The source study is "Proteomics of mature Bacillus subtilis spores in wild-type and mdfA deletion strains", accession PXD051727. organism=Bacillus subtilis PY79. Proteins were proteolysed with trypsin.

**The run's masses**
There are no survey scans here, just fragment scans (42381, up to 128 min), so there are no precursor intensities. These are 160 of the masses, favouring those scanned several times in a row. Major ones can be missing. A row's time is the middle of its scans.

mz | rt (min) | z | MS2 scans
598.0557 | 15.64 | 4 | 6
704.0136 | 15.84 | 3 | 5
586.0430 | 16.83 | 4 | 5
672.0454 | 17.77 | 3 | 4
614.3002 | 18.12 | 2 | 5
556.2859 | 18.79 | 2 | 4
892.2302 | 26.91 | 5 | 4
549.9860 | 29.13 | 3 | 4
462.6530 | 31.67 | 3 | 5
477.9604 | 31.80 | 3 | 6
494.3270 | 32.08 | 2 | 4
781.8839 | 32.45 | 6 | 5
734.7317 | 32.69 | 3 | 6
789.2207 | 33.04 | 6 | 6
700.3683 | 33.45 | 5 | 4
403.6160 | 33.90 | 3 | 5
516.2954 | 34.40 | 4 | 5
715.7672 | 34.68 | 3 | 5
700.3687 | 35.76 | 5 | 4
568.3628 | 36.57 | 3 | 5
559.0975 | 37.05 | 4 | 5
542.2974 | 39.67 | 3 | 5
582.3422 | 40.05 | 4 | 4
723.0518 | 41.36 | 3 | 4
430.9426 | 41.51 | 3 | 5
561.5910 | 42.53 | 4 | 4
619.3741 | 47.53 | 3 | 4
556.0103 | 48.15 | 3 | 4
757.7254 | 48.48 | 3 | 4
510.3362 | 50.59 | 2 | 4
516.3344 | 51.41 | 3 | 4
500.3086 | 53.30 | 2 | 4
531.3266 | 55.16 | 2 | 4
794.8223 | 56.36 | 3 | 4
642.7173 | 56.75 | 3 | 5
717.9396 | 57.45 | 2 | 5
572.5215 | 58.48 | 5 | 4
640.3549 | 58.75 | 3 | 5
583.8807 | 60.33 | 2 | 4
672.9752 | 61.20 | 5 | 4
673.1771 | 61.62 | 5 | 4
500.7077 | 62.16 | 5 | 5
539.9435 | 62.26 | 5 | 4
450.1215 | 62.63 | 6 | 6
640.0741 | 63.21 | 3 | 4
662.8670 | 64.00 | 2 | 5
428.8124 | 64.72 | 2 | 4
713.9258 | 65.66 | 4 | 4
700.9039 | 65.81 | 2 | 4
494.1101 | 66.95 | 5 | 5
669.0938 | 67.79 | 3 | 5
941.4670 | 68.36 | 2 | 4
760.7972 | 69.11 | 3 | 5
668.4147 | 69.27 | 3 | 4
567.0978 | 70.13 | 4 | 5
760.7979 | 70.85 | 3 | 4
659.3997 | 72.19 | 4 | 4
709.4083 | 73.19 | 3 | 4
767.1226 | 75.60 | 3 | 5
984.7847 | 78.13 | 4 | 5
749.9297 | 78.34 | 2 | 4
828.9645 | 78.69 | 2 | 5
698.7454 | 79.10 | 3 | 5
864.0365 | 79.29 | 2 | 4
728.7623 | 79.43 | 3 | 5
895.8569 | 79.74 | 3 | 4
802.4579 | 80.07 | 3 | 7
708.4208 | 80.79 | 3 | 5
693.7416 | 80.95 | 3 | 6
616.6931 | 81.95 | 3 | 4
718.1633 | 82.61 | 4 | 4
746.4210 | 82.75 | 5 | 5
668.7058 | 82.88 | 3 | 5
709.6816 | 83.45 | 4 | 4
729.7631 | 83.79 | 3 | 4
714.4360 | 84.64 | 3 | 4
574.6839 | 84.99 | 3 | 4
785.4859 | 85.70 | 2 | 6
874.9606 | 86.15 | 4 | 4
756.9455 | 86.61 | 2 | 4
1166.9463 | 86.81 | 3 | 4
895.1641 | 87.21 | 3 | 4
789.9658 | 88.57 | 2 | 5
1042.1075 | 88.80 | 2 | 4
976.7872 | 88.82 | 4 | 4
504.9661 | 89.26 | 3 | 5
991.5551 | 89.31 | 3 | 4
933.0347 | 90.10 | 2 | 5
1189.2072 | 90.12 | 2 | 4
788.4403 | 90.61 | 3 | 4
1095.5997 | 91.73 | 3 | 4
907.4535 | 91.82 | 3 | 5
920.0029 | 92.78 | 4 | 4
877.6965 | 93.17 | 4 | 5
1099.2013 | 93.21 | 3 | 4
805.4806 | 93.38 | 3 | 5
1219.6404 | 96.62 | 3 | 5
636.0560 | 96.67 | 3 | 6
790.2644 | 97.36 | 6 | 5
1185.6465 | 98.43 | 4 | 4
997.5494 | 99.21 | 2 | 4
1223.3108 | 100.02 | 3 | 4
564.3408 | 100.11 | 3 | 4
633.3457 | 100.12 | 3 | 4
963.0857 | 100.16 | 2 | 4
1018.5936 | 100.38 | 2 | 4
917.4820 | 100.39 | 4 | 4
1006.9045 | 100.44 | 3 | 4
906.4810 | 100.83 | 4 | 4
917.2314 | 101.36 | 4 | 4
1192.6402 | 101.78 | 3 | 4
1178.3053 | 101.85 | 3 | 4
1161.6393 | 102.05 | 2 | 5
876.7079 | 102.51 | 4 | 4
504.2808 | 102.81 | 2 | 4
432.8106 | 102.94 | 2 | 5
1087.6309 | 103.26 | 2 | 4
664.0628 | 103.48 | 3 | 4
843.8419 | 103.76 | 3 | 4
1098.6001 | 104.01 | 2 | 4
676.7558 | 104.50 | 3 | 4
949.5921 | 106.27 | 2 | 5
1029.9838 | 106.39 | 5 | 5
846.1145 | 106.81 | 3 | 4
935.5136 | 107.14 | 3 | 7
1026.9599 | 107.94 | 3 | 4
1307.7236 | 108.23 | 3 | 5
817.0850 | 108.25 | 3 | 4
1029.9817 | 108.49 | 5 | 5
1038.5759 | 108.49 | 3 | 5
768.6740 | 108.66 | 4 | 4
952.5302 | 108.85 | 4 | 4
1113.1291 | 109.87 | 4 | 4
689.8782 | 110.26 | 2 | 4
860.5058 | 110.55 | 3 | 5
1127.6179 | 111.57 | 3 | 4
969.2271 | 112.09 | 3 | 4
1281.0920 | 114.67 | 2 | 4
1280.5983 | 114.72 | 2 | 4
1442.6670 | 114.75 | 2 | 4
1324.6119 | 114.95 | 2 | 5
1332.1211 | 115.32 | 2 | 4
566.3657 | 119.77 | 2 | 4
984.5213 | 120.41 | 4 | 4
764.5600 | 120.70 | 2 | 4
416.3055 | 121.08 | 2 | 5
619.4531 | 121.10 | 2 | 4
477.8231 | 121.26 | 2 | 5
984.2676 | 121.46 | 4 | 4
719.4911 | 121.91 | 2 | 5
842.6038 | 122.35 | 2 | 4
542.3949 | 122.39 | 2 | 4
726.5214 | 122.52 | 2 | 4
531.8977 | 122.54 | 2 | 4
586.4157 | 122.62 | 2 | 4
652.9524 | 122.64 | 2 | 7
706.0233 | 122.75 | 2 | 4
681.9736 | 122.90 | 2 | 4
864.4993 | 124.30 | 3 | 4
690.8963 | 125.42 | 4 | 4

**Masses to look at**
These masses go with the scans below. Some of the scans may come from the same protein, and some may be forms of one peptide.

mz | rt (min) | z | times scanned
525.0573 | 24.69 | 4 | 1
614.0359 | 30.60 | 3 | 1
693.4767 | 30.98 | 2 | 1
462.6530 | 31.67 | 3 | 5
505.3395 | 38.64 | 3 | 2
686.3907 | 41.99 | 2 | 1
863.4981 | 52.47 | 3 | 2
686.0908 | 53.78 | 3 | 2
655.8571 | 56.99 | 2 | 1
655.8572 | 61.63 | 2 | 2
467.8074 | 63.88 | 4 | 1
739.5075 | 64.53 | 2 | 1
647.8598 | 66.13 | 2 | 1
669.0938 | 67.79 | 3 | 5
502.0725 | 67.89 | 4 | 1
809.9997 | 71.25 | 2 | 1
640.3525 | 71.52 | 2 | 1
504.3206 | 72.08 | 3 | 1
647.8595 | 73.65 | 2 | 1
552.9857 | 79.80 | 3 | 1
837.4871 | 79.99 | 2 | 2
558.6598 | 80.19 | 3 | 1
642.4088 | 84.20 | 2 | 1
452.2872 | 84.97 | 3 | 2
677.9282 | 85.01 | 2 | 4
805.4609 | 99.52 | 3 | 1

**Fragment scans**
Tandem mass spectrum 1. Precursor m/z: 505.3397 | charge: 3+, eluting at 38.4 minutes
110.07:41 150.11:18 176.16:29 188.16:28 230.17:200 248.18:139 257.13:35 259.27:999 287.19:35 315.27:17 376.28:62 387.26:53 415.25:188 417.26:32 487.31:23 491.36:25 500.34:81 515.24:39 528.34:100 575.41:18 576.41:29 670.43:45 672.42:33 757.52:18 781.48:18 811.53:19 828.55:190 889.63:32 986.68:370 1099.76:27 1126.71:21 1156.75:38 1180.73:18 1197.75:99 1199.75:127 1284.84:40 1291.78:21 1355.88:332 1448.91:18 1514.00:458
Marked peaks: 376.28 = y1 +K(tmt) | 889.63 = y4 +GVK(tmt) | 986.68 = y5 +P | 1099.76 = y6 +I | 287.19 = b1 +(tmt)-G | 415.25 = b2 +Q | 528.34 = b3 +I | 781.48 = b6 +PGV | 387.26 = a2 | 500.34 = a3 | 1514.00 = precursor | 230.17 = intact tag
Top candidate: (tmt)-GQIPGVK(tmt)K(tmt) (secure, 99%)
Source protein: Small ribosomal subunit protein uS14B (rpsN1, P12878) (or a close relative)

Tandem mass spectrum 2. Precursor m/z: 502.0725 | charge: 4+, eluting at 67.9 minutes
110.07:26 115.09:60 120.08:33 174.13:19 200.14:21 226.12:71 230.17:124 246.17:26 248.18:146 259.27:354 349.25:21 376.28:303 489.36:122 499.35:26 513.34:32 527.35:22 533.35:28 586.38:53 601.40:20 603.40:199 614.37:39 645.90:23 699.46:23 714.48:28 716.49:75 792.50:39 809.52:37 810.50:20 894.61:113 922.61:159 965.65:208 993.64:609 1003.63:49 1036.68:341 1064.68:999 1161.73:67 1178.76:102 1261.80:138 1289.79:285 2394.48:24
Marked peaks: 376.28 = y1 +K(tmt) | 489.36 = y2 +I | 603.40 = y3 +N | 716.49 = y4 +I | 809.52 = b6 | 922.61 = b7 +L | 993.64 = b8 +A | 1064.68 = b9 +A | 1161.73 = b10 +P | 1289.79 = b11 +Q | 586.38 = y3-NH3 | 699.46 = y4-NH3 | 792.50 = b6-NH3 | 894.61 = a7 | 965.65 = a8 | 1036.68 = a9 | 1261.80 = a11 | 226.12 = PQ internal | 230.17 = intact tag
Top candidate: (tmt)-LRPGVGLAAPQINIK(tmt) (secure, 99%)
Source protein: Peptide deformylase 2 (defB, Q45495)

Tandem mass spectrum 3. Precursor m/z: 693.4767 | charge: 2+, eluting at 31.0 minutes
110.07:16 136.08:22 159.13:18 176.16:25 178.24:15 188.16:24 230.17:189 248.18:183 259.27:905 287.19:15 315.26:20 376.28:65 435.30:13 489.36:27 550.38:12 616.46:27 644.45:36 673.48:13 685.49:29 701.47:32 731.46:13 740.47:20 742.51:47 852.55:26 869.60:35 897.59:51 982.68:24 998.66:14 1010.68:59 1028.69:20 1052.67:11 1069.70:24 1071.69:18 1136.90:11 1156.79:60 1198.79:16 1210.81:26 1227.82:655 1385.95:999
Marked peaks: 376.28 = y1 +K(tmt) | 489.36 = y2 +L | 685.49 = y4 +PV | 742.51 = y5 +G | 550.38 = y6^2+ +K(tmt) | 287.19 = b1 +(tmt)-G | 644.45 = b2 +K(tmt) | 701.47 = b3 +G | 897.59 = b5 +PV | 1010.68 = b6 +L | 616.46 = a2 | 673.48 = a3 | 869.60 = a5 | 982.68 = a6 | 1385.95 = precursor | 230.17 = intact tag
Top candidate: (tmt)-GK(tmt)GPVLK(tmt) (probable, 90%)
Source protein: DNA topoisomerase 1 (topA, P39814)

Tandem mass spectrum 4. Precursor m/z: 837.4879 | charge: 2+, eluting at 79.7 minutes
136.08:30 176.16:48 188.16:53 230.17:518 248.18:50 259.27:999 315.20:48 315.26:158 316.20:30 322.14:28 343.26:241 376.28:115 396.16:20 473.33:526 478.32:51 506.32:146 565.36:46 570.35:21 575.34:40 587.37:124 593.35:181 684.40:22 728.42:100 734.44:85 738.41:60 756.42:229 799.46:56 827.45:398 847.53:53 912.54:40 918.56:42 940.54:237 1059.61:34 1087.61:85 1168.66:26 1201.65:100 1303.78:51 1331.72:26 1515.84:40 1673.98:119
Marked peaks: 376.28 = y1 +K(tmt) | 473.33 = y2 +P | 587.37 = y3 +N | 734.44 = y4 +F | 847.53 = y5 +L | 918.56 = y6 +A | 1168.66 = y8 +SY | 1331.72 = y9 +Y | 343.26 = b1 +(tmt)-L | 506.32 = b2 +Y | 593.35 = b3 +S | 756.42 = b4 +Y | 827.45 = b5 +A | 940.54 = b6 +L | 1087.61 = b7 +F | 1201.65 = b8 +N | 570.35 = y3-NH3 | 575.34 = b3-H2O | 738.41 = b4-H2O | 315.26 = a1 | 478.32 = a2 | 565.36 = a3 | 728.42 = a4 | 799.46 = a5 | 912.54 = a6 | 1059.61 = a7 | 1673.98 = precursor | 322.14 = SYA internal | 136.08 = imm(Y) | 230.17 = intact tag
Top candidate: (tmt)-LYSYALFNPK(tmt) (secure, 99%)
Source protein: Peptide deformylase 2 (defB, Q45495)

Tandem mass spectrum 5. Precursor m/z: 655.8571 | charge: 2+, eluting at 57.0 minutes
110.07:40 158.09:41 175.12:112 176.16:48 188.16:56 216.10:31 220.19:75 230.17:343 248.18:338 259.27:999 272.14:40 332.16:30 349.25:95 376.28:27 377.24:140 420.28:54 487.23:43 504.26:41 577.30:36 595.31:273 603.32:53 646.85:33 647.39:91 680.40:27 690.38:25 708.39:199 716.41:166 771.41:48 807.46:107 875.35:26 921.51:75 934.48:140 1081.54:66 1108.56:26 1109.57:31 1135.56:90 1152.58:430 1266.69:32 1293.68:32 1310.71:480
Marked peaks: 175.12 = y1 +R | 504.26 = y4 +NTN | 603.32 = y5 +V | 716.41 = y6 +L | 934.48 = y7 +W(diox) | 377.24 = b1 +(tmt)-F | 595.31 = b2 +W(diox) | 708.39 = b3 +L | 807.46 = b4 +V | 921.51 = b5 +N | 158.09 = y1-NH3 | 272.14 = y2-NH3 | 487.23 = y4-NH3 | 577.30 = b2-H2O | 690.38 = b3-H2O | 349.25 = a1 | 680.40 = a3 | 646.85 = precursor-H2O^2+ | 1310.71 = precursor | 230.17 = intact tag
Top candidate: (tmt)-FW(diox)LVNTNR (probable, 90%)
Source protein: D-alanyl-D-alanine carboxypeptidase DacF (dacF, P38422)

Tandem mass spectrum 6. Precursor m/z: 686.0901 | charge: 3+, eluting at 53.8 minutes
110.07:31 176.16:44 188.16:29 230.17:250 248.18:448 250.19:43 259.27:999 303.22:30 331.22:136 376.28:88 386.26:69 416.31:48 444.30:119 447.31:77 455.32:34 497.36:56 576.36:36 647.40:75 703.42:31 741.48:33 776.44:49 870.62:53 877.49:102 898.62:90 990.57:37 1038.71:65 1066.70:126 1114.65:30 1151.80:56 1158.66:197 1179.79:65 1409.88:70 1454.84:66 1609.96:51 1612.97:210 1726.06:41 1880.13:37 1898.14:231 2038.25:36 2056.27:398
Marked peaks: 376.28 = y1 +K(tmt) | 447.31 = y2 +A | 576.36 = y3 +E | 647.40 = y4 +A | 776.44 = y5 +E | 877.49 = y6 +T | 990.57 = y7 +I | 1158.66 = y9 +PA | 1612.97 = y11 +PK(tmt) | 1726.06 = y12 +I | 331.22 = b1 +(tmt)-T | 444.30 = b2 +I | 898.62 = b4 +PK(tmt) | 1066.70 = b6 +PA | 1179.79 = b7 +I | 1409.88 = b9 +TE | 1609.96 = b11 +AE | 303.22 = a1 | 416.31 = a2 | 870.62 = a4 | 1038.71 = a6 | 1151.80 = a7 | 2056.27 = precursor | 230.17 = intact tag
Top candidate: (tmt)-TIPK(tmt)PAITEAEAK(tmt) (secure, 99%)
Source protein: Sporulation protein YpeB (ypeB, P38490)

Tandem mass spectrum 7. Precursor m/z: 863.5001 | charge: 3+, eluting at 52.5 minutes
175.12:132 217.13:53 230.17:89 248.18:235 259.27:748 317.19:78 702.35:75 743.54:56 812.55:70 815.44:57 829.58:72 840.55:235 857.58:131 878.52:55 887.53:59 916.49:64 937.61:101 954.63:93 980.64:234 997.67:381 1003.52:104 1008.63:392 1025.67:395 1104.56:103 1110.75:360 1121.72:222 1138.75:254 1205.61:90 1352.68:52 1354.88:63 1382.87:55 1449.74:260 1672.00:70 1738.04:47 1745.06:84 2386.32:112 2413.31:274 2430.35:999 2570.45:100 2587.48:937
Marked peaks: 175.12 = y1 +R | 317.19 = y3 +AA | 702.35 = y6 +QQE | 815.44 = y7 +L | 916.49 = y8 +T | 1003.52 = y9 +S | 1104.56 = y10 +T | 1205.61 = y11 +T | 1352.68 = y12 +F | 1449.74 = y13 +P | 743.54 = b2 +(tmt)-K(tmt)R | 857.58 = b3 +N | 954.63 = b4 +P | 1025.67 = b5 +A | 1138.75 = b6 +L | 1382.87 = b8 +PF | 1672.00 = b11 +TTS | 840.55 = b3-NH3 | 937.61 = b4-NH3 | 1008.63 = b5-NH3 | 1121.72 = b6-NH3 | 829.58 = a3 | 997.67 = a5 | 1110.75 = a6 | 1354.88 = a8 | 2587.48 = precursor | 230.17 = intact tag
Top candidate: (tmt)-K(tmt)RNPALPFTTSTLQQEAAR at M+1 (secure, 99%)
Source protein: DNA topoisomerase 1 (topA, P39814)

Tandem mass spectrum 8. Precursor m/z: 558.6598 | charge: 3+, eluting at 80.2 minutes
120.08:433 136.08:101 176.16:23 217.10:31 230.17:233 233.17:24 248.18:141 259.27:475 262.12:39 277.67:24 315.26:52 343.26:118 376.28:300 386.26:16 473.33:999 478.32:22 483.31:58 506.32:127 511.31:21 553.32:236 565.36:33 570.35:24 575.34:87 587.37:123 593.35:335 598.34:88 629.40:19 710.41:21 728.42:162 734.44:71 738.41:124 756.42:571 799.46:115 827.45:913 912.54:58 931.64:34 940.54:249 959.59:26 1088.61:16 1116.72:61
The same neutral mass as scan 4, at another charge and at about the same time. Shared peaks include that scan's b3, b4, b5, b6, y1, y2, y3 and y4.
Marked peaks: 376.28 = y1 +K(tmt) | 473.33 = y2 +P | 587.37 = y3 +N | 734.44 = y4 +F | 343.26 = b1 +(tmt)-L | 506.32 = b2 +Y | 593.35 = b3 +S | 756.42 = b4 +Y | 827.45 = b5 +A | 940.54 = b6 +L | 570.35 = y3-NH3 | 575.34 = b3-H2O | 738.41 = b4-H2O | 315.26 = a1 | 478.32 = a2 | 565.36 = a3 | 728.42 = a4 | 799.46 = a5 | 912.54 = a6 | 262.12 = FN internal | 120.08 = imm(F) | 136.08 = imm(Y) | 230.17 = intact tag
Top candidate: (tmt)-LYSYALFNPK(tmt) (secure, 99%)
Source protein: Peptide deformylase 2 (defB, Q45495)

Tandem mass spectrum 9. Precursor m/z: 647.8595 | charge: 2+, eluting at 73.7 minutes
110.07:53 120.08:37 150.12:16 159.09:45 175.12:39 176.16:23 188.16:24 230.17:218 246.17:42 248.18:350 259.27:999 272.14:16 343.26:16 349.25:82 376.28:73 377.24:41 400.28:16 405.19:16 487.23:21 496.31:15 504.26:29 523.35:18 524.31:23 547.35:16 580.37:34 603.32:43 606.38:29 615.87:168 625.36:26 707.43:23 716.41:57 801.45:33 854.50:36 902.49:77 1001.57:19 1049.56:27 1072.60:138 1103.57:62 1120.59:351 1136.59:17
Compared with scan 5, the neutral mass is about 16.00 Da lighter. The peaks in common include scan 5's b1, y1, y4, y5 and y6.
Marked peaks: 175.12 = y1 +R | 504.26 = y4 +NTN | 603.32 = y5 +V | 716.41 = y6 +L | 377.24 = b1 +(tmt)-F | 272.14 = y2-NH3 | 487.23 = y4-NH3 | 1103.57 = b7-NH3 | 349.25 = a1 | 120.08 = imm(F) | 159.09 = imm(W) | 230.17 = intact tag
Top candidate: (tmt)-FW(ox)LVNTNR (favoured, 75%)
Source protein: D-alanyl-D-alanine carboxypeptidase DacF (dacF, P38422), if the peptide is right

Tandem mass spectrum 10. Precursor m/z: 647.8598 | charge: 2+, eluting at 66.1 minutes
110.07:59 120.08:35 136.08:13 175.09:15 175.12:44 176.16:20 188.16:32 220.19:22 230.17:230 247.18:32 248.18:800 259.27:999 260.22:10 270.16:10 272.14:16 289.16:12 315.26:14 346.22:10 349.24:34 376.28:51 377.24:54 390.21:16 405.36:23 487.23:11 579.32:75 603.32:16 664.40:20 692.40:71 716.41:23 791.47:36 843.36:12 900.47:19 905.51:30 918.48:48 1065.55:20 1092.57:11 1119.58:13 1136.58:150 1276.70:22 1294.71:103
Relative to scan 5, the neutral mass is about 15.99 Da lighter. Recurring here: scan 5's b1, y1, y5 and y6. Shifted by that mass: that scan's b2 to 579.32, b3 to 692.40, b4 to 791.47, b5 to 905.51, y7 to 918.48.
Marked peaks: 175.12 = y1 +R | 289.16 = y2 +N | 390.21 = y3 +T | 603.32 = y5 +VN | 716.41 = y6 +L | 918.48 = y7 +W(ox) | 377.24 = b1 +(tmt)-F | 579.32 = b2 +W(ox) | 692.40 = b3 +L | 791.47 = b4 +V | 905.51 = b5 +N | 272.14 = y2-NH3 | 487.23 = y4-NH3 | 900.47 = y7-H2O | 349.24 = a1 | 664.40 = a3 | 1294.71 = precursor | 120.08 = imm(F) | 230.17 = intact tag
Top candidate: (tmt)-FW(ox)LVNTNR (probable, 90%)
Source protein: D-alanyl-D-alanine carboxypeptidase DacF (dacF, P38422)

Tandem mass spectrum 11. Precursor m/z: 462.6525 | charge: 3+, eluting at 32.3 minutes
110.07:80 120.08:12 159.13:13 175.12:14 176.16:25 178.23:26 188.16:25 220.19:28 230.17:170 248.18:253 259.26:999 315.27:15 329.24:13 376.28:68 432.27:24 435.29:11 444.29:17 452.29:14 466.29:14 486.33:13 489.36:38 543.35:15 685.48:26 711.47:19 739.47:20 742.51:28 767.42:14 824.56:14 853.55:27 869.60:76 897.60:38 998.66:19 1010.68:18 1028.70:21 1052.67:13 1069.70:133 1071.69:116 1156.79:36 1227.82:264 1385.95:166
The same neutral mass as scan 3, in a different charge state. Recurring here: scan 3's b5, b6, y1, y2, y4 and y5.
Marked peaks: 376.28 = y1 +K(tmt) | 489.36 = y2 +L | 685.48 = y4 +PV | 742.51 = y5 +G | 897.60 = b5 | 1010.68 = b6 +L | 869.60 = a5 | 1385.95 = precursor | 230.17 = intact tag
Top candidate: (tmt)-GK(tmt)GPVLK(tmt) (probable, 90%)
Source protein: DNA topoisomerase 1 (topA, P39814)

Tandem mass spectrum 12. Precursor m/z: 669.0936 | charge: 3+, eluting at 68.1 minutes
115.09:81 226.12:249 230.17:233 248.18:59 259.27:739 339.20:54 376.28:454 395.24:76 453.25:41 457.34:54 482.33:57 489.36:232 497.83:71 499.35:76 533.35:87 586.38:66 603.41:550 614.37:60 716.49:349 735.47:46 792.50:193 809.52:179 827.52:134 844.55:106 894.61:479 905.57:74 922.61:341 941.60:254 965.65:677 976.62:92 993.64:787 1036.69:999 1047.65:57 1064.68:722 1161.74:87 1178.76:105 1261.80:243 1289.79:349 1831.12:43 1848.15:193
The same neutral mass as scan 2, at another charge and at about the same time. Shared peaks include scan 2's b8, b9, b10, b11, y1, y2, y3 and y4.
Marked peaks: 376.28 = y1 +K(tmt) | 489.36 = y2 +I | 603.41 = y3 +N | 716.49 = y4 +I | 844.55 = y5 +Q | 941.60 = y6 +P | 499.35 = b2 +(tmt)-LR | 809.52 = b6 | 922.61 = b7 +L | 993.64 = b8 +A | 1064.68 = b9 +A | 1161.74 = b10 +P | 1289.79 = b11 +Q | 586.38 = y3-NH3 | 827.52 = y5-NH3 | 482.33 = b2-NH3 | 735.47 = b5-NH3 | 792.50 = b6-NH3 | 905.57 = b7-NH3 | 976.62 = b8-NH3 | 1047.65 = b9-NH3 | 894.61 = a7 | 965.65 = a8 | 1036.69 = a9 | 1261.80 = a11 | 226.12 = PQ internal | 339.20 = PQI internal | 453.25 = PQIN internal | 230.17 = intact tag
Top candidate: (tmt)-LRPGVGLAAPQINIK(tmt) (secure, 99%)
Source protein: Peptide deformylase 2 (defB, Q45495)

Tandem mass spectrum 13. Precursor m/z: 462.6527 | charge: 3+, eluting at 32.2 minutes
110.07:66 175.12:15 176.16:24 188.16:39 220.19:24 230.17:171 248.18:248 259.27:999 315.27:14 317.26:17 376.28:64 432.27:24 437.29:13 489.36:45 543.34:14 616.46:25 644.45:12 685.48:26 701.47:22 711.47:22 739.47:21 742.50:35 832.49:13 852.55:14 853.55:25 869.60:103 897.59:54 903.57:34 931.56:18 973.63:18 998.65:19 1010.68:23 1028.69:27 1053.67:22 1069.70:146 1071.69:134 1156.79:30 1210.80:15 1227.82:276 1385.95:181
The same precursor as scan 11 and at about the same time. Recurring here: scan 11's b5, b6, y1, y2, y4 and y5.
Marked peaks: 376.28 = y1 +K(tmt) | 489.36 = y2 +L | 685.48 = y4 +PV | 742.50 = y5 +G | 644.45 = b2 +(tmt)-GK(tmt) | 701.47 = b3 +G | 897.59 = b5 +PV | 1010.68 = b6 +L | 616.46 = a2 | 869.60 = a5 | 1385.95 = precursor | 230.17 = intact tag
Top candidate: (tmt)-GK(tmt)GPVLK(tmt) (probable, 90%)
Source protein: DNA topoisomerase 1 (topA, P39814)

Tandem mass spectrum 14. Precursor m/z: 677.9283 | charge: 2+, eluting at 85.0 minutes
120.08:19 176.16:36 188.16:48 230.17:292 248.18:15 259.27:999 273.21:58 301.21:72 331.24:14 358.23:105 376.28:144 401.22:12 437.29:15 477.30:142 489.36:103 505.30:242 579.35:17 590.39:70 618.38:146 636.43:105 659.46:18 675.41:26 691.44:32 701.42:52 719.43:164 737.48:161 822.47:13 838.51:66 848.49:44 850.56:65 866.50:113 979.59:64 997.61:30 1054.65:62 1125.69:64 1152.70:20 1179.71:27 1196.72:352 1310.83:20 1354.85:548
Marked peaks: 376.28 = y1 +K(tmt) | 489.36 = y2 +L | 636.43 = y3 +F | 737.48 = y4 +T | 850.56 = y5 +I | 1054.65 = y7 +GF | 301.21 = b1 +(tmt)-A | 358.23 = b2 +G | 505.30 = b3 +F | 618.38 = b4 +I | 719.43 = b5 +T | 866.50 = b6 +F | 979.59 = b7 +L | 701.42 = b5-H2O | 848.49 = b6-H2O | 273.21 = a1 | 477.30 = a3 | 590.39 = a4 | 691.44 = a5 | 838.51 = a6 | 1354.85 = precursor | 120.08 = imm(F) | 230.17 = intact tag
Top candidate: (tmt)-AGFITFLK(tmt) (secure, 99%)
Source protein: D-alanyl-D-alanine carboxypeptidase DacF (dacF, P38422)

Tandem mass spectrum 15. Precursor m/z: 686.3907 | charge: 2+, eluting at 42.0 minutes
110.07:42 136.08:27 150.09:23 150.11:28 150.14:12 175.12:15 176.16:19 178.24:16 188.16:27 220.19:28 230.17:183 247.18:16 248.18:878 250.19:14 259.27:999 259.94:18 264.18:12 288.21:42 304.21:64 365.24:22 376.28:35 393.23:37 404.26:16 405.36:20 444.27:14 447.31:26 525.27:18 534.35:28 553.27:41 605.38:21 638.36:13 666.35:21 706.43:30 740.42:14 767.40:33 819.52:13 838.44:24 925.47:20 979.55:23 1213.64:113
Marked peaks: 376.28 = y1 +K(tmt) | 447.31 = y2 +A | 534.35 = y3 +S | 605.38 = y4 +A | 706.43 = y5 +T | 819.52 = y6 +L | 979.55 = y7 +C(cam) | 393.23 = b1 +(tmt)-Y | 553.27 = b2 +C(cam) | 666.35 = b3 +L | 767.40 = b4 +T | 838.44 = b5 +A | 925.47 = b6 +S | 365.24 = a1 | 525.27 = a2 | 638.36 = a3 | 136.08 = imm(Y) | 230.17 = intact tag
Top candidate: (tmt)-YC(cam)LTASAK(tmt) (probable, 90%)
Source protein: D-alanyl-D-alanine carboxypeptidase DacF (dacF, P38422)

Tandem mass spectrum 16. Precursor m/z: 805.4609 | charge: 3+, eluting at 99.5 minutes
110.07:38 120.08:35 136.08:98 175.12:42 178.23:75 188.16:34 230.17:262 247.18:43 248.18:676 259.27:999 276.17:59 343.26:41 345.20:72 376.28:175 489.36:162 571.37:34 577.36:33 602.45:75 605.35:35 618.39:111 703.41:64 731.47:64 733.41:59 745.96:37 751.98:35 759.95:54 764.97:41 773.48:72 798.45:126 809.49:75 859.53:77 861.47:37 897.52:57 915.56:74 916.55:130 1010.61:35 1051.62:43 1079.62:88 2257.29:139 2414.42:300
Marked peaks: 376.28 = y1 +K(tmt) | 489.36 = y2 +I | 602.45 = y3 +I | 343.26 = b1 +(tmt)-L | 618.39 = b3 +FQ | 731.47 = b4 +L | 859.53 = b5 +Q | 916.55 = b6 +G | 1079.62 = b7 +Y | 1051.62 = a7 | 2414.42 = precursor | 120.08 = imm(F) | 136.08 = imm(Y) | 230.17 = intact tag
Top candidate: (tmt)-LFQLQGYYGTGLNQIIK(tmt) (probable, 90%)
Source protein: HTH-type transcriptional regulator LmrA (lmrA, O34619)

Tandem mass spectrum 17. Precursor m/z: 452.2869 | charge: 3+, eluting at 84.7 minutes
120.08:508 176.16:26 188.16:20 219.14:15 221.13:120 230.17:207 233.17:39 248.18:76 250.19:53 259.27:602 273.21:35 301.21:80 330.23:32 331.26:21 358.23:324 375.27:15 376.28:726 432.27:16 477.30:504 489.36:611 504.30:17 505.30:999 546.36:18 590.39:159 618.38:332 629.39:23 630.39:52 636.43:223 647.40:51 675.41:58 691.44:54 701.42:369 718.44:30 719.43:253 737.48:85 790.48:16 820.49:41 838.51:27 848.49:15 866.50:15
Same neutral mass as scan 14, at another charge and at about the same time. The peaks in common include that scan's b3, b4, b5, b6, y1, y2, y3 and y4.
Marked peaks: 376.28 = y1 +K(tmt) | 489.36 = y2 +L | 636.43 = y3 +F | 737.48 = y4 +T | 301.21 = b1 +(tmt)-A | 358.23 = b2 +G | 505.30 = b3 +F | 618.38 = b4 +I | 719.43 = b5 +T | 866.50 = b6 +F | 701.42 = b5-H2O | 848.49 = b6-H2O | 273.21 = a1 | 330.23 = a2 | 477.30 = a3 | 590.39 = a4 | 691.44 = a5 | 838.51 = a6 | 120.08 = imm(F) | 230.17 = intact tag
Top candidate: (tmt)-AGFITFLK(tmt) (secure, 99%)
Source protein: D-alanyl-D-alanine carboxypeptidase DacF (dacF, P38422)

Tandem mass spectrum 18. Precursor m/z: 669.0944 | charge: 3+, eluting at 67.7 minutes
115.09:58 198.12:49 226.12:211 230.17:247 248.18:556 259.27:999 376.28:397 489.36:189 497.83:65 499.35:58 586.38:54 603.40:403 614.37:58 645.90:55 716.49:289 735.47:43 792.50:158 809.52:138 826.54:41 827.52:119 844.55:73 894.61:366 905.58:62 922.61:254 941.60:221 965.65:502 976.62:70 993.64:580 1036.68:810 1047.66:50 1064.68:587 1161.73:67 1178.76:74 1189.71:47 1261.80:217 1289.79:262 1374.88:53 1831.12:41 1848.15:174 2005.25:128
Same neutral mass as scan 2, at another charge and at about the same time. Shared peaks include scan 2's b8, b9, b10, b11, y1, y2, y3 and y4.
Marked peaks: 376.28 = y1 +K(tmt) | 489.36 = y2 +I | 603.40 = y3 +N | 716.49 = y4 +I | 844.55 = y5 +Q | 941.60 = y6 +P | 499.35 = b2 +(tmt)-LR | 809.52 = b6 | 922.61 = b7 +L | 993.64 = b8 +A | 1064.68 = b9 +A | 1161.73 = b10 +P | 1289.79 = b11 +Q | 586.38 = y3-NH3 | 827.52 = y5-NH3 | 735.47 = b5-NH3 | 792.50 = b6-NH3 | 905.58 = b7-NH3 | 976.62 = b8-NH3 | 1047.66 = b9-NH3 | 894.61 = a7 | 965.65 = a8 | 1036.68 = a9 | 1261.80 = a11 | 198.12 = PQ-CO internal | 226.12 = PQ internal | 230.17 = intact tag
Top candidate: (tmt)-LRPGVGLAAPQINIK(tmt) (secure, 99%)
Source protein: Peptide deformylase 2 (defB, Q45495)

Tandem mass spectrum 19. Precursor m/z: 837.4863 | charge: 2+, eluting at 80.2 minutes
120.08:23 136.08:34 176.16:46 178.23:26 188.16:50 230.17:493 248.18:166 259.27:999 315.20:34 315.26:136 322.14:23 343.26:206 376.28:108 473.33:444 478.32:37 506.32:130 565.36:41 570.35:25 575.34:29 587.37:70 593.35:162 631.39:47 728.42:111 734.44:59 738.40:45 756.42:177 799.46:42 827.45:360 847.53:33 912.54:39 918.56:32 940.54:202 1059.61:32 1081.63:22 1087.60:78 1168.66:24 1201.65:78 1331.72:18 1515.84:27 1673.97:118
Same neutral mass as scan 8, in a different charge state and at about the same time. Shared peaks include that scan's b3, b4, b5, b6, y1, y2, y3 and y4.
Marked peaks: 376.28 = y1 +K(tmt) | 473.33 = y2 +P | 587.37 = y3 +N | 734.44 = y4 +F | 847.53 = y5 +L | 918.56 = y6 +A | 1081.63 = y7 +Y | 1168.66 = y8 +S | 1331.72 = y9 +Y | 343.26 = b1 +(tmt)-L | 506.32 = b2 +Y | 593.35 = b3 +S | 756.42 = b4 +Y | 827.45 = b5 +A | 940.54 = b6 +L | 1087.60 = b7 +F | 1201.65 = b8 +N | 570.35 = y3-NH3 | 575.34 = b3-H2O | 738.40 = b4-H2O | 315.26 = a1 | 478.32 = a2 | 565.36 = a3 | 728.42 = a4 | 799.46 = a5 | 912.54 = a6 | 1059.61 = a7 | 1673.97 = precursor | 322.14 = SYA internal | 120.08 = imm(F) | 136.08 = imm(Y) | 230.17 = intact tag
Top candidate: (tmt)-LYSYALFNPK(tmt) (secure, 99%)
Source protein: Peptide deformylase 2 (defB, Q45495)

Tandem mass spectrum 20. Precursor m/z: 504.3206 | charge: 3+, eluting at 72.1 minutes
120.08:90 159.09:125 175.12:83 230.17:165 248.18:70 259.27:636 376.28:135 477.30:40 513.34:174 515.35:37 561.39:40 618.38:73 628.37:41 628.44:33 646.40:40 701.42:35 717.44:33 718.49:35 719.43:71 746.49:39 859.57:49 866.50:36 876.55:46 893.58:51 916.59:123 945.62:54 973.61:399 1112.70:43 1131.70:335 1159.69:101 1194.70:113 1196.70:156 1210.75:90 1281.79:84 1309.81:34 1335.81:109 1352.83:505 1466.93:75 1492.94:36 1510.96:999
Relative to scan 14, this peptide measures about 156.10 Da heavier. The peaks in common include scan 14's b4, b5 and b6. Moved by the same mass: scan 14's y4 to 893.58 (y5 here), y7 to 1210.75 (y8 here).
Marked peaks: 175.12 = y1 +R | 893.58 = y5 | 1210.75 = y8 +GFI | 618.38 = b4 | 719.43 = b5 +T | 866.50 = b6 +F | 515.35 = y2-NH3 | 628.44 = y3-NH3 | 876.55 = y5-NH3 | 701.42 = b5-H2O | 477.30 = a3 | 1510.96 = precursor | 120.08 = imm(F) | 230.17 = intact tag
Top candidate: (tmt)-AGFITFLK(tmt)R (probable, 90%)
Source protein: D-alanyl-D-alanine carboxypeptidase DacF (dacF, P38422)

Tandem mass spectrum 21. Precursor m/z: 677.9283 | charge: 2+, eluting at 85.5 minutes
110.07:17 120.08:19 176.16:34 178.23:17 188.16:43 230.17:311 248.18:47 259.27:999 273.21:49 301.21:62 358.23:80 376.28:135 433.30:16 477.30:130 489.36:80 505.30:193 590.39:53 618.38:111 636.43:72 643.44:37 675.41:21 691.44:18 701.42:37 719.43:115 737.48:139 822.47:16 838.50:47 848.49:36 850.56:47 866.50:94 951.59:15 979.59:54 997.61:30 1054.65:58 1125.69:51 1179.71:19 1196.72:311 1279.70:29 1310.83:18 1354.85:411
The same precursor as scan 14. Recurring here: that scan's b6, b7, y1, y2, y3, y4, y5 and y7.
Marked peaks: 376.28 = y1 +K(tmt) | 489.36 = y2 +L | 636.43 = y3 +F | 737.48 = y4 +T | 850.56 = y5 +I | 1054.65 = y7 +GF | 301.21 = b1 +(tmt)-A | 358.23 = b2 +G | 505.30 = b3 +F | 618.38 = b4 +I | 719.43 = b5 +T | 866.50 = b6 +F | 979.59 = b7 +L | 701.42 = b5-H2O | 848.49 = b6-H2O | 273.21 = a1 | 477.30 = a3 | 590.39 = a4 | 691.44 = a5 | 838.50 = a6 | 951.59 = a7 | 1354.85 = precursor | 120.08 = imm(F) | 230.17 = intact tag
Top candidate: (tmt)-AGFITFLK(tmt) (secure, 99%)
Source protein: D-alanyl-D-alanine carboxypeptidase DacF (dacF, P38422)

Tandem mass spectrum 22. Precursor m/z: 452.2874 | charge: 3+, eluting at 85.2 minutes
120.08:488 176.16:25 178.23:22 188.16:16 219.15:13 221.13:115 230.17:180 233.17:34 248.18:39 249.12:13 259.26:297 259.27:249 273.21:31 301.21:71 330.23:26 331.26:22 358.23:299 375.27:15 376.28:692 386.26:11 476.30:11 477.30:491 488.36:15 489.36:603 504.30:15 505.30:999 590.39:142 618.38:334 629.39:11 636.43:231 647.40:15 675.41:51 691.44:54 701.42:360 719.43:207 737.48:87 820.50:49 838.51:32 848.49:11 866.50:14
The same precursor as scan 17. The peaks in common include scan 17's b3, b4, b5, b6, y1, y2, y3 and y4.
Marked peaks: 376.28 = y1 +K(tmt) | 489.36 = y2 +L | 636.43 = y3 +F | 737.48 = y4 +T | 301.21 = b1 +(tmt)-A | 358.23 = b2 +G | 505.30 = b3 +F | 618.38 = b4 +I | 719.43 = b5 +T | 866.50 = b6 +F | 701.42 = b5-H2O | 848.49 = b6-H2O | 273.21 = a1 | 330.23 = a2 | 477.30 = a3 | 590.39 = a4 | 691.44 = a5 | 838.51 = a6 | 221.13 = TF-CO internal | 249.12 = TF internal | 120.08 = imm(F) | 230.17 = intact tag
Top candidate: (tmt)-AGFITFLK(tmt) (secure, 99%)
Source protein: D-alanyl-D-alanine carboxypeptidase DacF (dacF, P38422)

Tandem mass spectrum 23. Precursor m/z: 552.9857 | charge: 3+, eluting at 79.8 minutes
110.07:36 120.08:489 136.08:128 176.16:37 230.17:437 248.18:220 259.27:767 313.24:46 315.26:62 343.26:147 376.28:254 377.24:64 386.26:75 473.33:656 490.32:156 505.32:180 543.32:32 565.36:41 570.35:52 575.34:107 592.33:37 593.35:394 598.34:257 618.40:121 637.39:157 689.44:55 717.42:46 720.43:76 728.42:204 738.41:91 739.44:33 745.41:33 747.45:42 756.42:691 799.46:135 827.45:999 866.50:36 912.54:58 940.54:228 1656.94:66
Against scan 8, this peptide measures about 17.02 Da lighter. Recurring here: scan 8's b1, b3, b4, b5, b6, y1 and y2. Moved by the same mass: scan 8's y3 to 570.35, y4 to 717.42.
Marked peaks: 376.28 = y1 +K(tmt) | 473.33 = y2 +P | 570.35 = y3 +N(-nh3) | 717.42 = y4 +F | 343.26 = b1 +(tmt)-L | 593.35 = b3 +YS | 756.42 = b4 +Y | 827.45 = b5 +A | 940.54 = b6 +L | 575.34 = b3-H2O | 738.41 = b4-H2O | 315.26 = a1 | 565.36 = a3 | 728.42 = a4 | 799.46 = a5 | 912.54 = a6 | 120.08 = imm(F) | 136.08 = imm(Y) | 230.17 = intact tag
Top candidate: (tmt)-LYSYALFN(-nh3)PK(tmt) (favoured, 75%)
Source protein: Peptide deformylase 2 (defB, Q45495), if the peptide is right

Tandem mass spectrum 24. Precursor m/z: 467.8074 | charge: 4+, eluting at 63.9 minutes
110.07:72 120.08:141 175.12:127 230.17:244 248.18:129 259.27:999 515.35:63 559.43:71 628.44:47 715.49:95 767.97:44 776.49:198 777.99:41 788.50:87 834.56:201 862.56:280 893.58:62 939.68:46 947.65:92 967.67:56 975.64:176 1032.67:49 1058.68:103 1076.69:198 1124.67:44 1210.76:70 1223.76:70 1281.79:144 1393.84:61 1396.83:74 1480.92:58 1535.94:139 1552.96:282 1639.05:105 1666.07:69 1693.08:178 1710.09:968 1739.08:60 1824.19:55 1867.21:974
Against scan 20, this peptide measures about 357.26 Da heavier. Shared peaks include scan 20's y1, y5 and y8. Shifted by that mass: scan 20's b4 to 975.64 (b5 here), b5 to 1076.69 (b6 here), b6 to 1223.76 (b7 here).
Marked peaks: 175.12 = y1 +R | 893.58 = y5 | 1210.76 = y8 +GFI | 1281.79 = y9 +A | 715.49 = b3 +(tmt)-K(tmt)AG | 862.56 = b4 +F | 975.64 = b5 +I | 1076.69 = b6 +T | 1223.76 = b7 +F | 515.35 = y2-NH3 | 628.44 = y3-NH3 | 1058.68 = b6-H2O | 559.43 = a1 | 834.56 = a4 | 947.65 = a5 | 120.08 = imm(F) | 230.17 = intact tag
Top candidate: (tmt)-K(tmt)AGFITFLK(tmt)R (secure, 99%)
Source protein: D-alanyl-D-alanine carboxypeptidase DacF (dacF, P38422)

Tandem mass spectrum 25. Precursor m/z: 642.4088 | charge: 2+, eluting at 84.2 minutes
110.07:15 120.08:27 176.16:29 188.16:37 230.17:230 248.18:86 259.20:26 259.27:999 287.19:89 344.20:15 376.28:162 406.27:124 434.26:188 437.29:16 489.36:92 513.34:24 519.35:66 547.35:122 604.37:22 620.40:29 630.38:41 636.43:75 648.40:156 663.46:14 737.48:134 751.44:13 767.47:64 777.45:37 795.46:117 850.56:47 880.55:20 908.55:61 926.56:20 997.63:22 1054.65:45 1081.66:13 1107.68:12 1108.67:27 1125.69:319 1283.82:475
Against scan 17, this peptide measures about 71.04 Da lighter. The peaks in common include that scan's y1, y2, y3 and y4. Shifted by that mass: that scan's b2 to 287.19 (b1 here), b3 to 434.26 (b2 here), b4 to 547.35 (b3 here), b5 to 648.40 (b4 here), b6 to 795.46 (b5 here).
Marked peaks: 376.28 = y1 +K(tmt) | 489.36 = y2 +L | 636.43 = y3 +F | 737.48 = y4 +T | 850.56 = y5 +I | 997.63 = y6 +F | 287.19 = b1 +(tmt)-G | 434.26 = b2 +F | 547.35 = b3 +I | 648.40 = b4 +T | 795.46 = b5 +F | 908.55 = b6 +L | 630.38 = b4-H2O | 777.45 = b5-H2O | 259.20 = a1 | 406.27 = a2 | 519.35 = a3 | 620.40 = a4 | 767.47 = a5 | 880.55 = a6 | 1283.82 = precursor | 120.08 = imm(F) | 230.17 = intact tag
Top candidate: (tmt)-GFITFLK(tmt) (secure, 99%)
Source protein: D-alanyl-D-alanine carboxypeptidase DacF (dacF, P38422)

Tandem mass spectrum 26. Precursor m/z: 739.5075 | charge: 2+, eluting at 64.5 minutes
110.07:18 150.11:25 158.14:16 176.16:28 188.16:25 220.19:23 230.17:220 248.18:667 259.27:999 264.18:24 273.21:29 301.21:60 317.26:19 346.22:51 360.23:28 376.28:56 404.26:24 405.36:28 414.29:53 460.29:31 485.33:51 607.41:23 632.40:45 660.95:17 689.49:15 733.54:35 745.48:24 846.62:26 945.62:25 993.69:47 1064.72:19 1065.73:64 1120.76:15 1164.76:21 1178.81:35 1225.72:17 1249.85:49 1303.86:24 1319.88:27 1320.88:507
Marked peaks: 376.28 = y1 +K(tmt) | 733.54 = y2 +K(tmt) | 846.62 = y3 +L | 993.69 = y4 +F | 1064.72 = y5 +A | 301.21 = b1 +(tmt)-A | 414.29 = b2 +L | 485.33 = b3 +A | 632.40 = b4 +F | 745.48 = b5 +L | 273.21 = a1 | 230.17 = intact tag
Top candidate: (tmt)-ALAFLK(tmt)K(tmt) (probable, 85%)
Source protein: Sporulation protein YpeB (ypeB, P38490) (or a close relative)

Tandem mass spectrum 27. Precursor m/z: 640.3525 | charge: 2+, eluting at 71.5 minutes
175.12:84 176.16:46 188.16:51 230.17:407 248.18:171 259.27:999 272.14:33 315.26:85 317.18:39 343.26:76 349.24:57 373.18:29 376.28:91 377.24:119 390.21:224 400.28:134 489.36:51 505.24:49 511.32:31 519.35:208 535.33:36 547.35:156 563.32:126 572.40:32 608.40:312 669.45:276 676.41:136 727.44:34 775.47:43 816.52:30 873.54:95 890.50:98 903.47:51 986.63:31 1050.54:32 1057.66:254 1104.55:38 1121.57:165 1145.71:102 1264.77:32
Relative to scan 10, the neutral mass is about 15.01 Da lighter. The peaks in common include that scan's b1, y1 and y3. Moved by the same mass: scan 10's b5 to 890.50, y7 to 903.47.
Marked peaks: 175.12 = y1 +R | 390.21 = y3 +TN | 505.24 = y4 +N(deam) | 903.47 = y7 +WLV | 377.24 = b1 +(tmt)-F | 563.32 = b2 +W | 676.41 = b3 +L | 775.47 = b4 +V | 890.50 = b5 +N(deam) | 272.14 = y2-NH3 | 373.18 = y3-NH3 | 349.24 = a1 | 535.33 = a2 | 230.17 = intact tag
Top candidate: (tmt)-FWLVN(deam)TNR (secure, 99%)
Source protein: D-alanyl-D-alanine carboxypeptidase DacF (dacF, P38422)

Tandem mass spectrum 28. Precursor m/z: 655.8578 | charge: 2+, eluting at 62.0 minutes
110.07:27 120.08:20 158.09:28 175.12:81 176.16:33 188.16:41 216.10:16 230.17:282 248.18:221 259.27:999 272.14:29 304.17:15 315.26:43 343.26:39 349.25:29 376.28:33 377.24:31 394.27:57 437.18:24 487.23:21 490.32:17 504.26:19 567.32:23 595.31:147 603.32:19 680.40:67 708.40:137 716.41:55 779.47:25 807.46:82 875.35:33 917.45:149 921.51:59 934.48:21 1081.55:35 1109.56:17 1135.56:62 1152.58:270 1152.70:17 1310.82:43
Same precursor as scan 5, but 5 min later. Recurring here: that scan's b3, b4, b5, y1, y4, y5, y6 and y7.
Marked peaks: 175.12 = y1 +R | 504.26 = y4 +NTN | 603.32 = y5 +V | 716.41 = y6 +L | 934.48 = y7 +W(diox) | 377.24 = b1 +(tmt)-F | 595.31 = b2 +W(diox) | 708.40 = b3 +L | 807.46 = b4 +V | 921.51 = b5 +N | 158.09 = y1-NH3 | 272.14 = y2-NH3 | 487.23 = y4-NH3 | 917.45 = y7-NH3 | 349.25 = a1 | 567.32 = a2 | 680.40 = a3 | 779.47 = a4 | 120.08 = imm(F) | 230.17 = intact tag
Top candidate: (tmt)-FW(diox)LVNTNR (probable, 90%)
Source protein: D-alanyl-D-alanine carboxypeptidase DacF (dacF, P38422)

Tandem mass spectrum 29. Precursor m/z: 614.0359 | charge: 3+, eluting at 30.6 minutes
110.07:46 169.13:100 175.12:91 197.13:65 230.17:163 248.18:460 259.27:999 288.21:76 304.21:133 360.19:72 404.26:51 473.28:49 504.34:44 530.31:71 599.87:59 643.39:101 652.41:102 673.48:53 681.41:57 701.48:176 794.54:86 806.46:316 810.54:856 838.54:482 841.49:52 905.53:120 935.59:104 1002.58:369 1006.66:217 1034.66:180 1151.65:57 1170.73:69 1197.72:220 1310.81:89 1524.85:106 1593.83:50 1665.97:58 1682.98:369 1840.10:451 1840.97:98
Marked peaks: 175.12 = y1 +R | 530.31 = y4 +IQN | 643.39 = y5 +L | 806.46 = y6 +Y | 905.53 = y7 +V | 1002.58 = y8 +P | 701.48 = b3 +(tmt)-K(tmt)GG | 838.54 = b4 +H | 935.59 = b5 +P | 1034.66 = b6 +V | 1197.72 = b7 +Y | 1310.81 = b8 +L | 673.48 = a3 | 810.54 = a4 | 1006.66 = a6 | 1840.10 = precursor | 360.19 = PVY internal | 473.28 = PVYL internal | 110.07 = imm(H) | 230.17 = intact tag
Top candidate: (tmt)-K(tmt)GGHPVYLIQNR (secure, 99%)
Source protein: Sporulation protein YpeB (ypeB, P38490)

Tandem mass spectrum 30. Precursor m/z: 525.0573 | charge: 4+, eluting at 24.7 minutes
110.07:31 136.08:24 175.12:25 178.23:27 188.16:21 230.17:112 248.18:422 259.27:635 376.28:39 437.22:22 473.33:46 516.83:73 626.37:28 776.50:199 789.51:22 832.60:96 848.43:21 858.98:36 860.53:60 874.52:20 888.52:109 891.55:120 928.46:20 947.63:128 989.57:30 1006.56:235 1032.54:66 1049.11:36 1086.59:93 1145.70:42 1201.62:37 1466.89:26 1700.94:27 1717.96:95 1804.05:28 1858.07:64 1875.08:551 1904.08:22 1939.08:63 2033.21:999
Marked peaks: 376.28 = y1 +K(tmt) | 832.60 = y3 +VK(tmt) | 947.63 = y4 +D | 888.52 = b4 | 1145.70 = y6-CH4SO | 1086.59 = b6-CH4SO | 1201.62 = b7-CH4SO | 860.53 = a4 | 1049.11 = precursor^2+ | 230.17 = intact tag
Top candidate: (tmt)-K(tmt)GEDM(ox)N(deam)DVK(tmt)K(tmt) (uncertain, 40%); else (tmt)-K(tmt)GEDM(ox)NDVK(tmt)K(tmt) at M+1 (outside chance, 5%)
The 1 Da shift has two readings: isotope or deamidation.
Source protein: D-alanyl-D-alanine carboxypeptidase DacF (dacF, P38422), if the peptide is right

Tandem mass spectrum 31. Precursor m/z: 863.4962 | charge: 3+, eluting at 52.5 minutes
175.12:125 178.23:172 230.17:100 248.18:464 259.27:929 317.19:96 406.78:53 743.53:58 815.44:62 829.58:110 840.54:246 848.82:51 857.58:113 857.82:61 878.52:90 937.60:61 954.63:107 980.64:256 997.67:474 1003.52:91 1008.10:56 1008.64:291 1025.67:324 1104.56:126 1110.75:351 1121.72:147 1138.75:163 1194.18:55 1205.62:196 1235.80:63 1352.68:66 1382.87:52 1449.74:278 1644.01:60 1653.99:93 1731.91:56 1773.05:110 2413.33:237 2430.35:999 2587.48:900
Marked peaks: 175.12 = y1 +R | 317.19 = y3 +AA | 815.44 = y7 | 1003.52 = y9 +ST | 1104.56 = y10 +T | 1205.62 = y11 +T | 1352.68 = y12 +F | 1449.74 = y13 +P | 743.53 = b2 +(tmt)-K(tmt)R | 857.58 = b3 +N | 954.63 = b4 +P | 1025.67 = b5 +A | 1138.75 = b6 +L | 1235.80 = b7 +P | 1382.87 = b8 +F | 1773.05 = b12 | 840.54 = b3-NH3 | 937.60 = b4-NH3 | 1008.64 = b5-NH3 | 1121.72 = b6-NH3 | 1653.99 = b11-H2O | 878.52 = b12-NH3^2+ | 829.58 = a3 | 997.67 = a5 | 1110.75 = a6 | 2587.48 = precursor | 230.17 = intact tag
Top candidate: (tmt)-K(tmt)RNPALPFTTSTLQQEAAR at M+1 (secure, 98%)
Source protein: DNA topoisomerase 1 (topA, P39814)

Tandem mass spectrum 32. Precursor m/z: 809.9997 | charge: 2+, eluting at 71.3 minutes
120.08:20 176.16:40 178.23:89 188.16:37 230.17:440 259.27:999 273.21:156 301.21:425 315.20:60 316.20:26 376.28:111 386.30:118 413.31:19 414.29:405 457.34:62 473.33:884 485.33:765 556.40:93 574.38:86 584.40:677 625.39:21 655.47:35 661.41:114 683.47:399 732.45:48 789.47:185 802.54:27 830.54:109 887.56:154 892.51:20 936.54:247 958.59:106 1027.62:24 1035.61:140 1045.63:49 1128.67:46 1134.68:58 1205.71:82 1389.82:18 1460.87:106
Marked peaks: 376.28 = y1 +K(tmt) | 473.33 = y2 +P | 574.38 = y3 +T | 661.41 = y4 +S | 732.45 = y5 +A | 789.47 = y6 +G | 936.54 = y7 +F | 1035.61 = y8 +V | 1134.68 = y9 +V | 1205.71 = y10 +A | 301.21 = b1 +(tmt)-A | 414.29 = b2 +I | 485.33 = b3 +A | 584.40 = b4 +V | 683.47 = b5 +V | 830.54 = b6 +F | 887.56 = b7 +G | 958.59 = b8 +A | 1045.63 = b9 +S | 1027.62 = b9-H2O | 1128.67 = b10-H2O | 273.21 = a1 | 386.30 = a2 | 457.34 = a3 | 556.40 = a4 | 655.47 = a5 | 802.54 = a6 | 120.08 = imm(F) | 230.17 = intact tag
Top candidate: (tmt)-AIAVVFGASTPK(tmt) (secure, 99%)
Source protein: D-alanyl-D-alanine carboxypeptidase DacF (dacF, P38422)

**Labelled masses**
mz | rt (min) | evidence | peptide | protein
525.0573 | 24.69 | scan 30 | (tmt)-K(tmt)GEDM(ox)N(deam)DVK(tmt)K(tmt) (only a guess) | dacF, if the peptide is right
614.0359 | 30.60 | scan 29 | (tmt)-K(tmt)GGHPVYLIQNR | ypeB
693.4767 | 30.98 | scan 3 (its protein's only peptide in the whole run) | (tmt)-GK(tmt)GPVLK(tmt) | topA (rests on one peptide)
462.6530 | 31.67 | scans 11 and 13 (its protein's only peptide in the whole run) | (tmt)-GK(tmt)GPVLK(tmt) | topA (rests on one peptide)
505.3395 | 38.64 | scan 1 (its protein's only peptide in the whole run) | (tmt)-GQIPGVK(tmt)K(tmt) | rpsN1 (or a close relative) (rests on one peptide)
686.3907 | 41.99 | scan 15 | (tmt)-YC(cam)LTASAK(tmt) | dacF
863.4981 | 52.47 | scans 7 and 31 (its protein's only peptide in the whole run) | (tmt)-K(tmt)RNPALPFTTSTLQQEAAR at M+1 | topA (rests on one peptide)
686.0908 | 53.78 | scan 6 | (tmt)-TIPK(tmt)PAITEAEAK(tmt) | ypeB
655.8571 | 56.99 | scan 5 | (tmt)-FW(diox)LVNTNR | dacF
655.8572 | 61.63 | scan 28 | (tmt)-FW(diox)LVNTNR | dacF
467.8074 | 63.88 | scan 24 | (tmt)-K(tmt)AGFITFLK(tmt)R | dacF
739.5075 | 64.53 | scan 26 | (tmt)-ALAFLK(tmt)K(tmt) | ypeB (or a close relative)
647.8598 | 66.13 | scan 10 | (tmt)-FW(ox)LVNTNR | dacF
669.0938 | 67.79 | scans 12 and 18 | (tmt)-LRPGVGLAAPQINIK(tmt) | defB
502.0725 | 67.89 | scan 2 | (tmt)-LRPGVGLAAPQINIK(tmt) | defB
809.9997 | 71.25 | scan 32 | (tmt)-AIAVVFGASTPK(tmt) | dacF
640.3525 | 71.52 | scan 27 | (tmt)-FWLVN(deam)TNR | dacF
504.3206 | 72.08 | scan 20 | (tmt)-AGFITFLK(tmt)R | dacF
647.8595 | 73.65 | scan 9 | (tmt)-FW(ox)LVNTNR (uncertain) | dacF, if the peptide is right
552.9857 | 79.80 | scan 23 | (tmt)-LYSYALFN(-nh3)PK(tmt) (uncertain) | defB, if the peptide is right
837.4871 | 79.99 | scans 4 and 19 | (tmt)-LYSYALFNPK(tmt) | defB
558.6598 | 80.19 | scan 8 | (tmt)-LYSYALFNPK(tmt) | defB
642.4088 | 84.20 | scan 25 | (tmt)-GFITFLK(tmt) | dacF
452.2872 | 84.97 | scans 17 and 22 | (tmt)-AGFITFLK(tmt) | dacF
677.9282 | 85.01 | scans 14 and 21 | (tmt)-AGFITFLK(tmt) | dacF
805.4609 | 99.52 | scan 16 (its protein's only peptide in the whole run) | (tmt)-LFQLQGYYGTGLNQIIK(tmt) | lmrA (rests on one peptide)

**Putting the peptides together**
- Scans 2, 4, 8, 12, 18 and 19: 2 peptides of Peptide deformylase 2 (defB, Q45495). These scans cover residues 55-69 and 84-93 of its 184 residues. Scan 23 may belong here too.
- Scans 3, 7, 11, 13 and 31: 2 peptides of DNA topoisomerase 1 (topA, P39814). These scans cover residues 59-65 and 247-265 of its 691 residues.
- Scans 5, 10, 14, 15, 17, 20, 21, 22, 24, 25, 27, 28 and 32: 7 peptides of D-alanyl-D-alanine carboxypeptidase DacF (dacF, P38422). These scans cover residues 211-218, 239-246, 252-263 and 371-380 of its 389 residues. Scans 9 and 30 may belong here too.
- Scans 6, 26 and 29: 3 peptides of Sporulation protein YpeB (ypeB, P38490). These scans cover residues 274-285, 301-307 and 372-384 of its 450 residues. 1 of the peptides could also come from a close relative.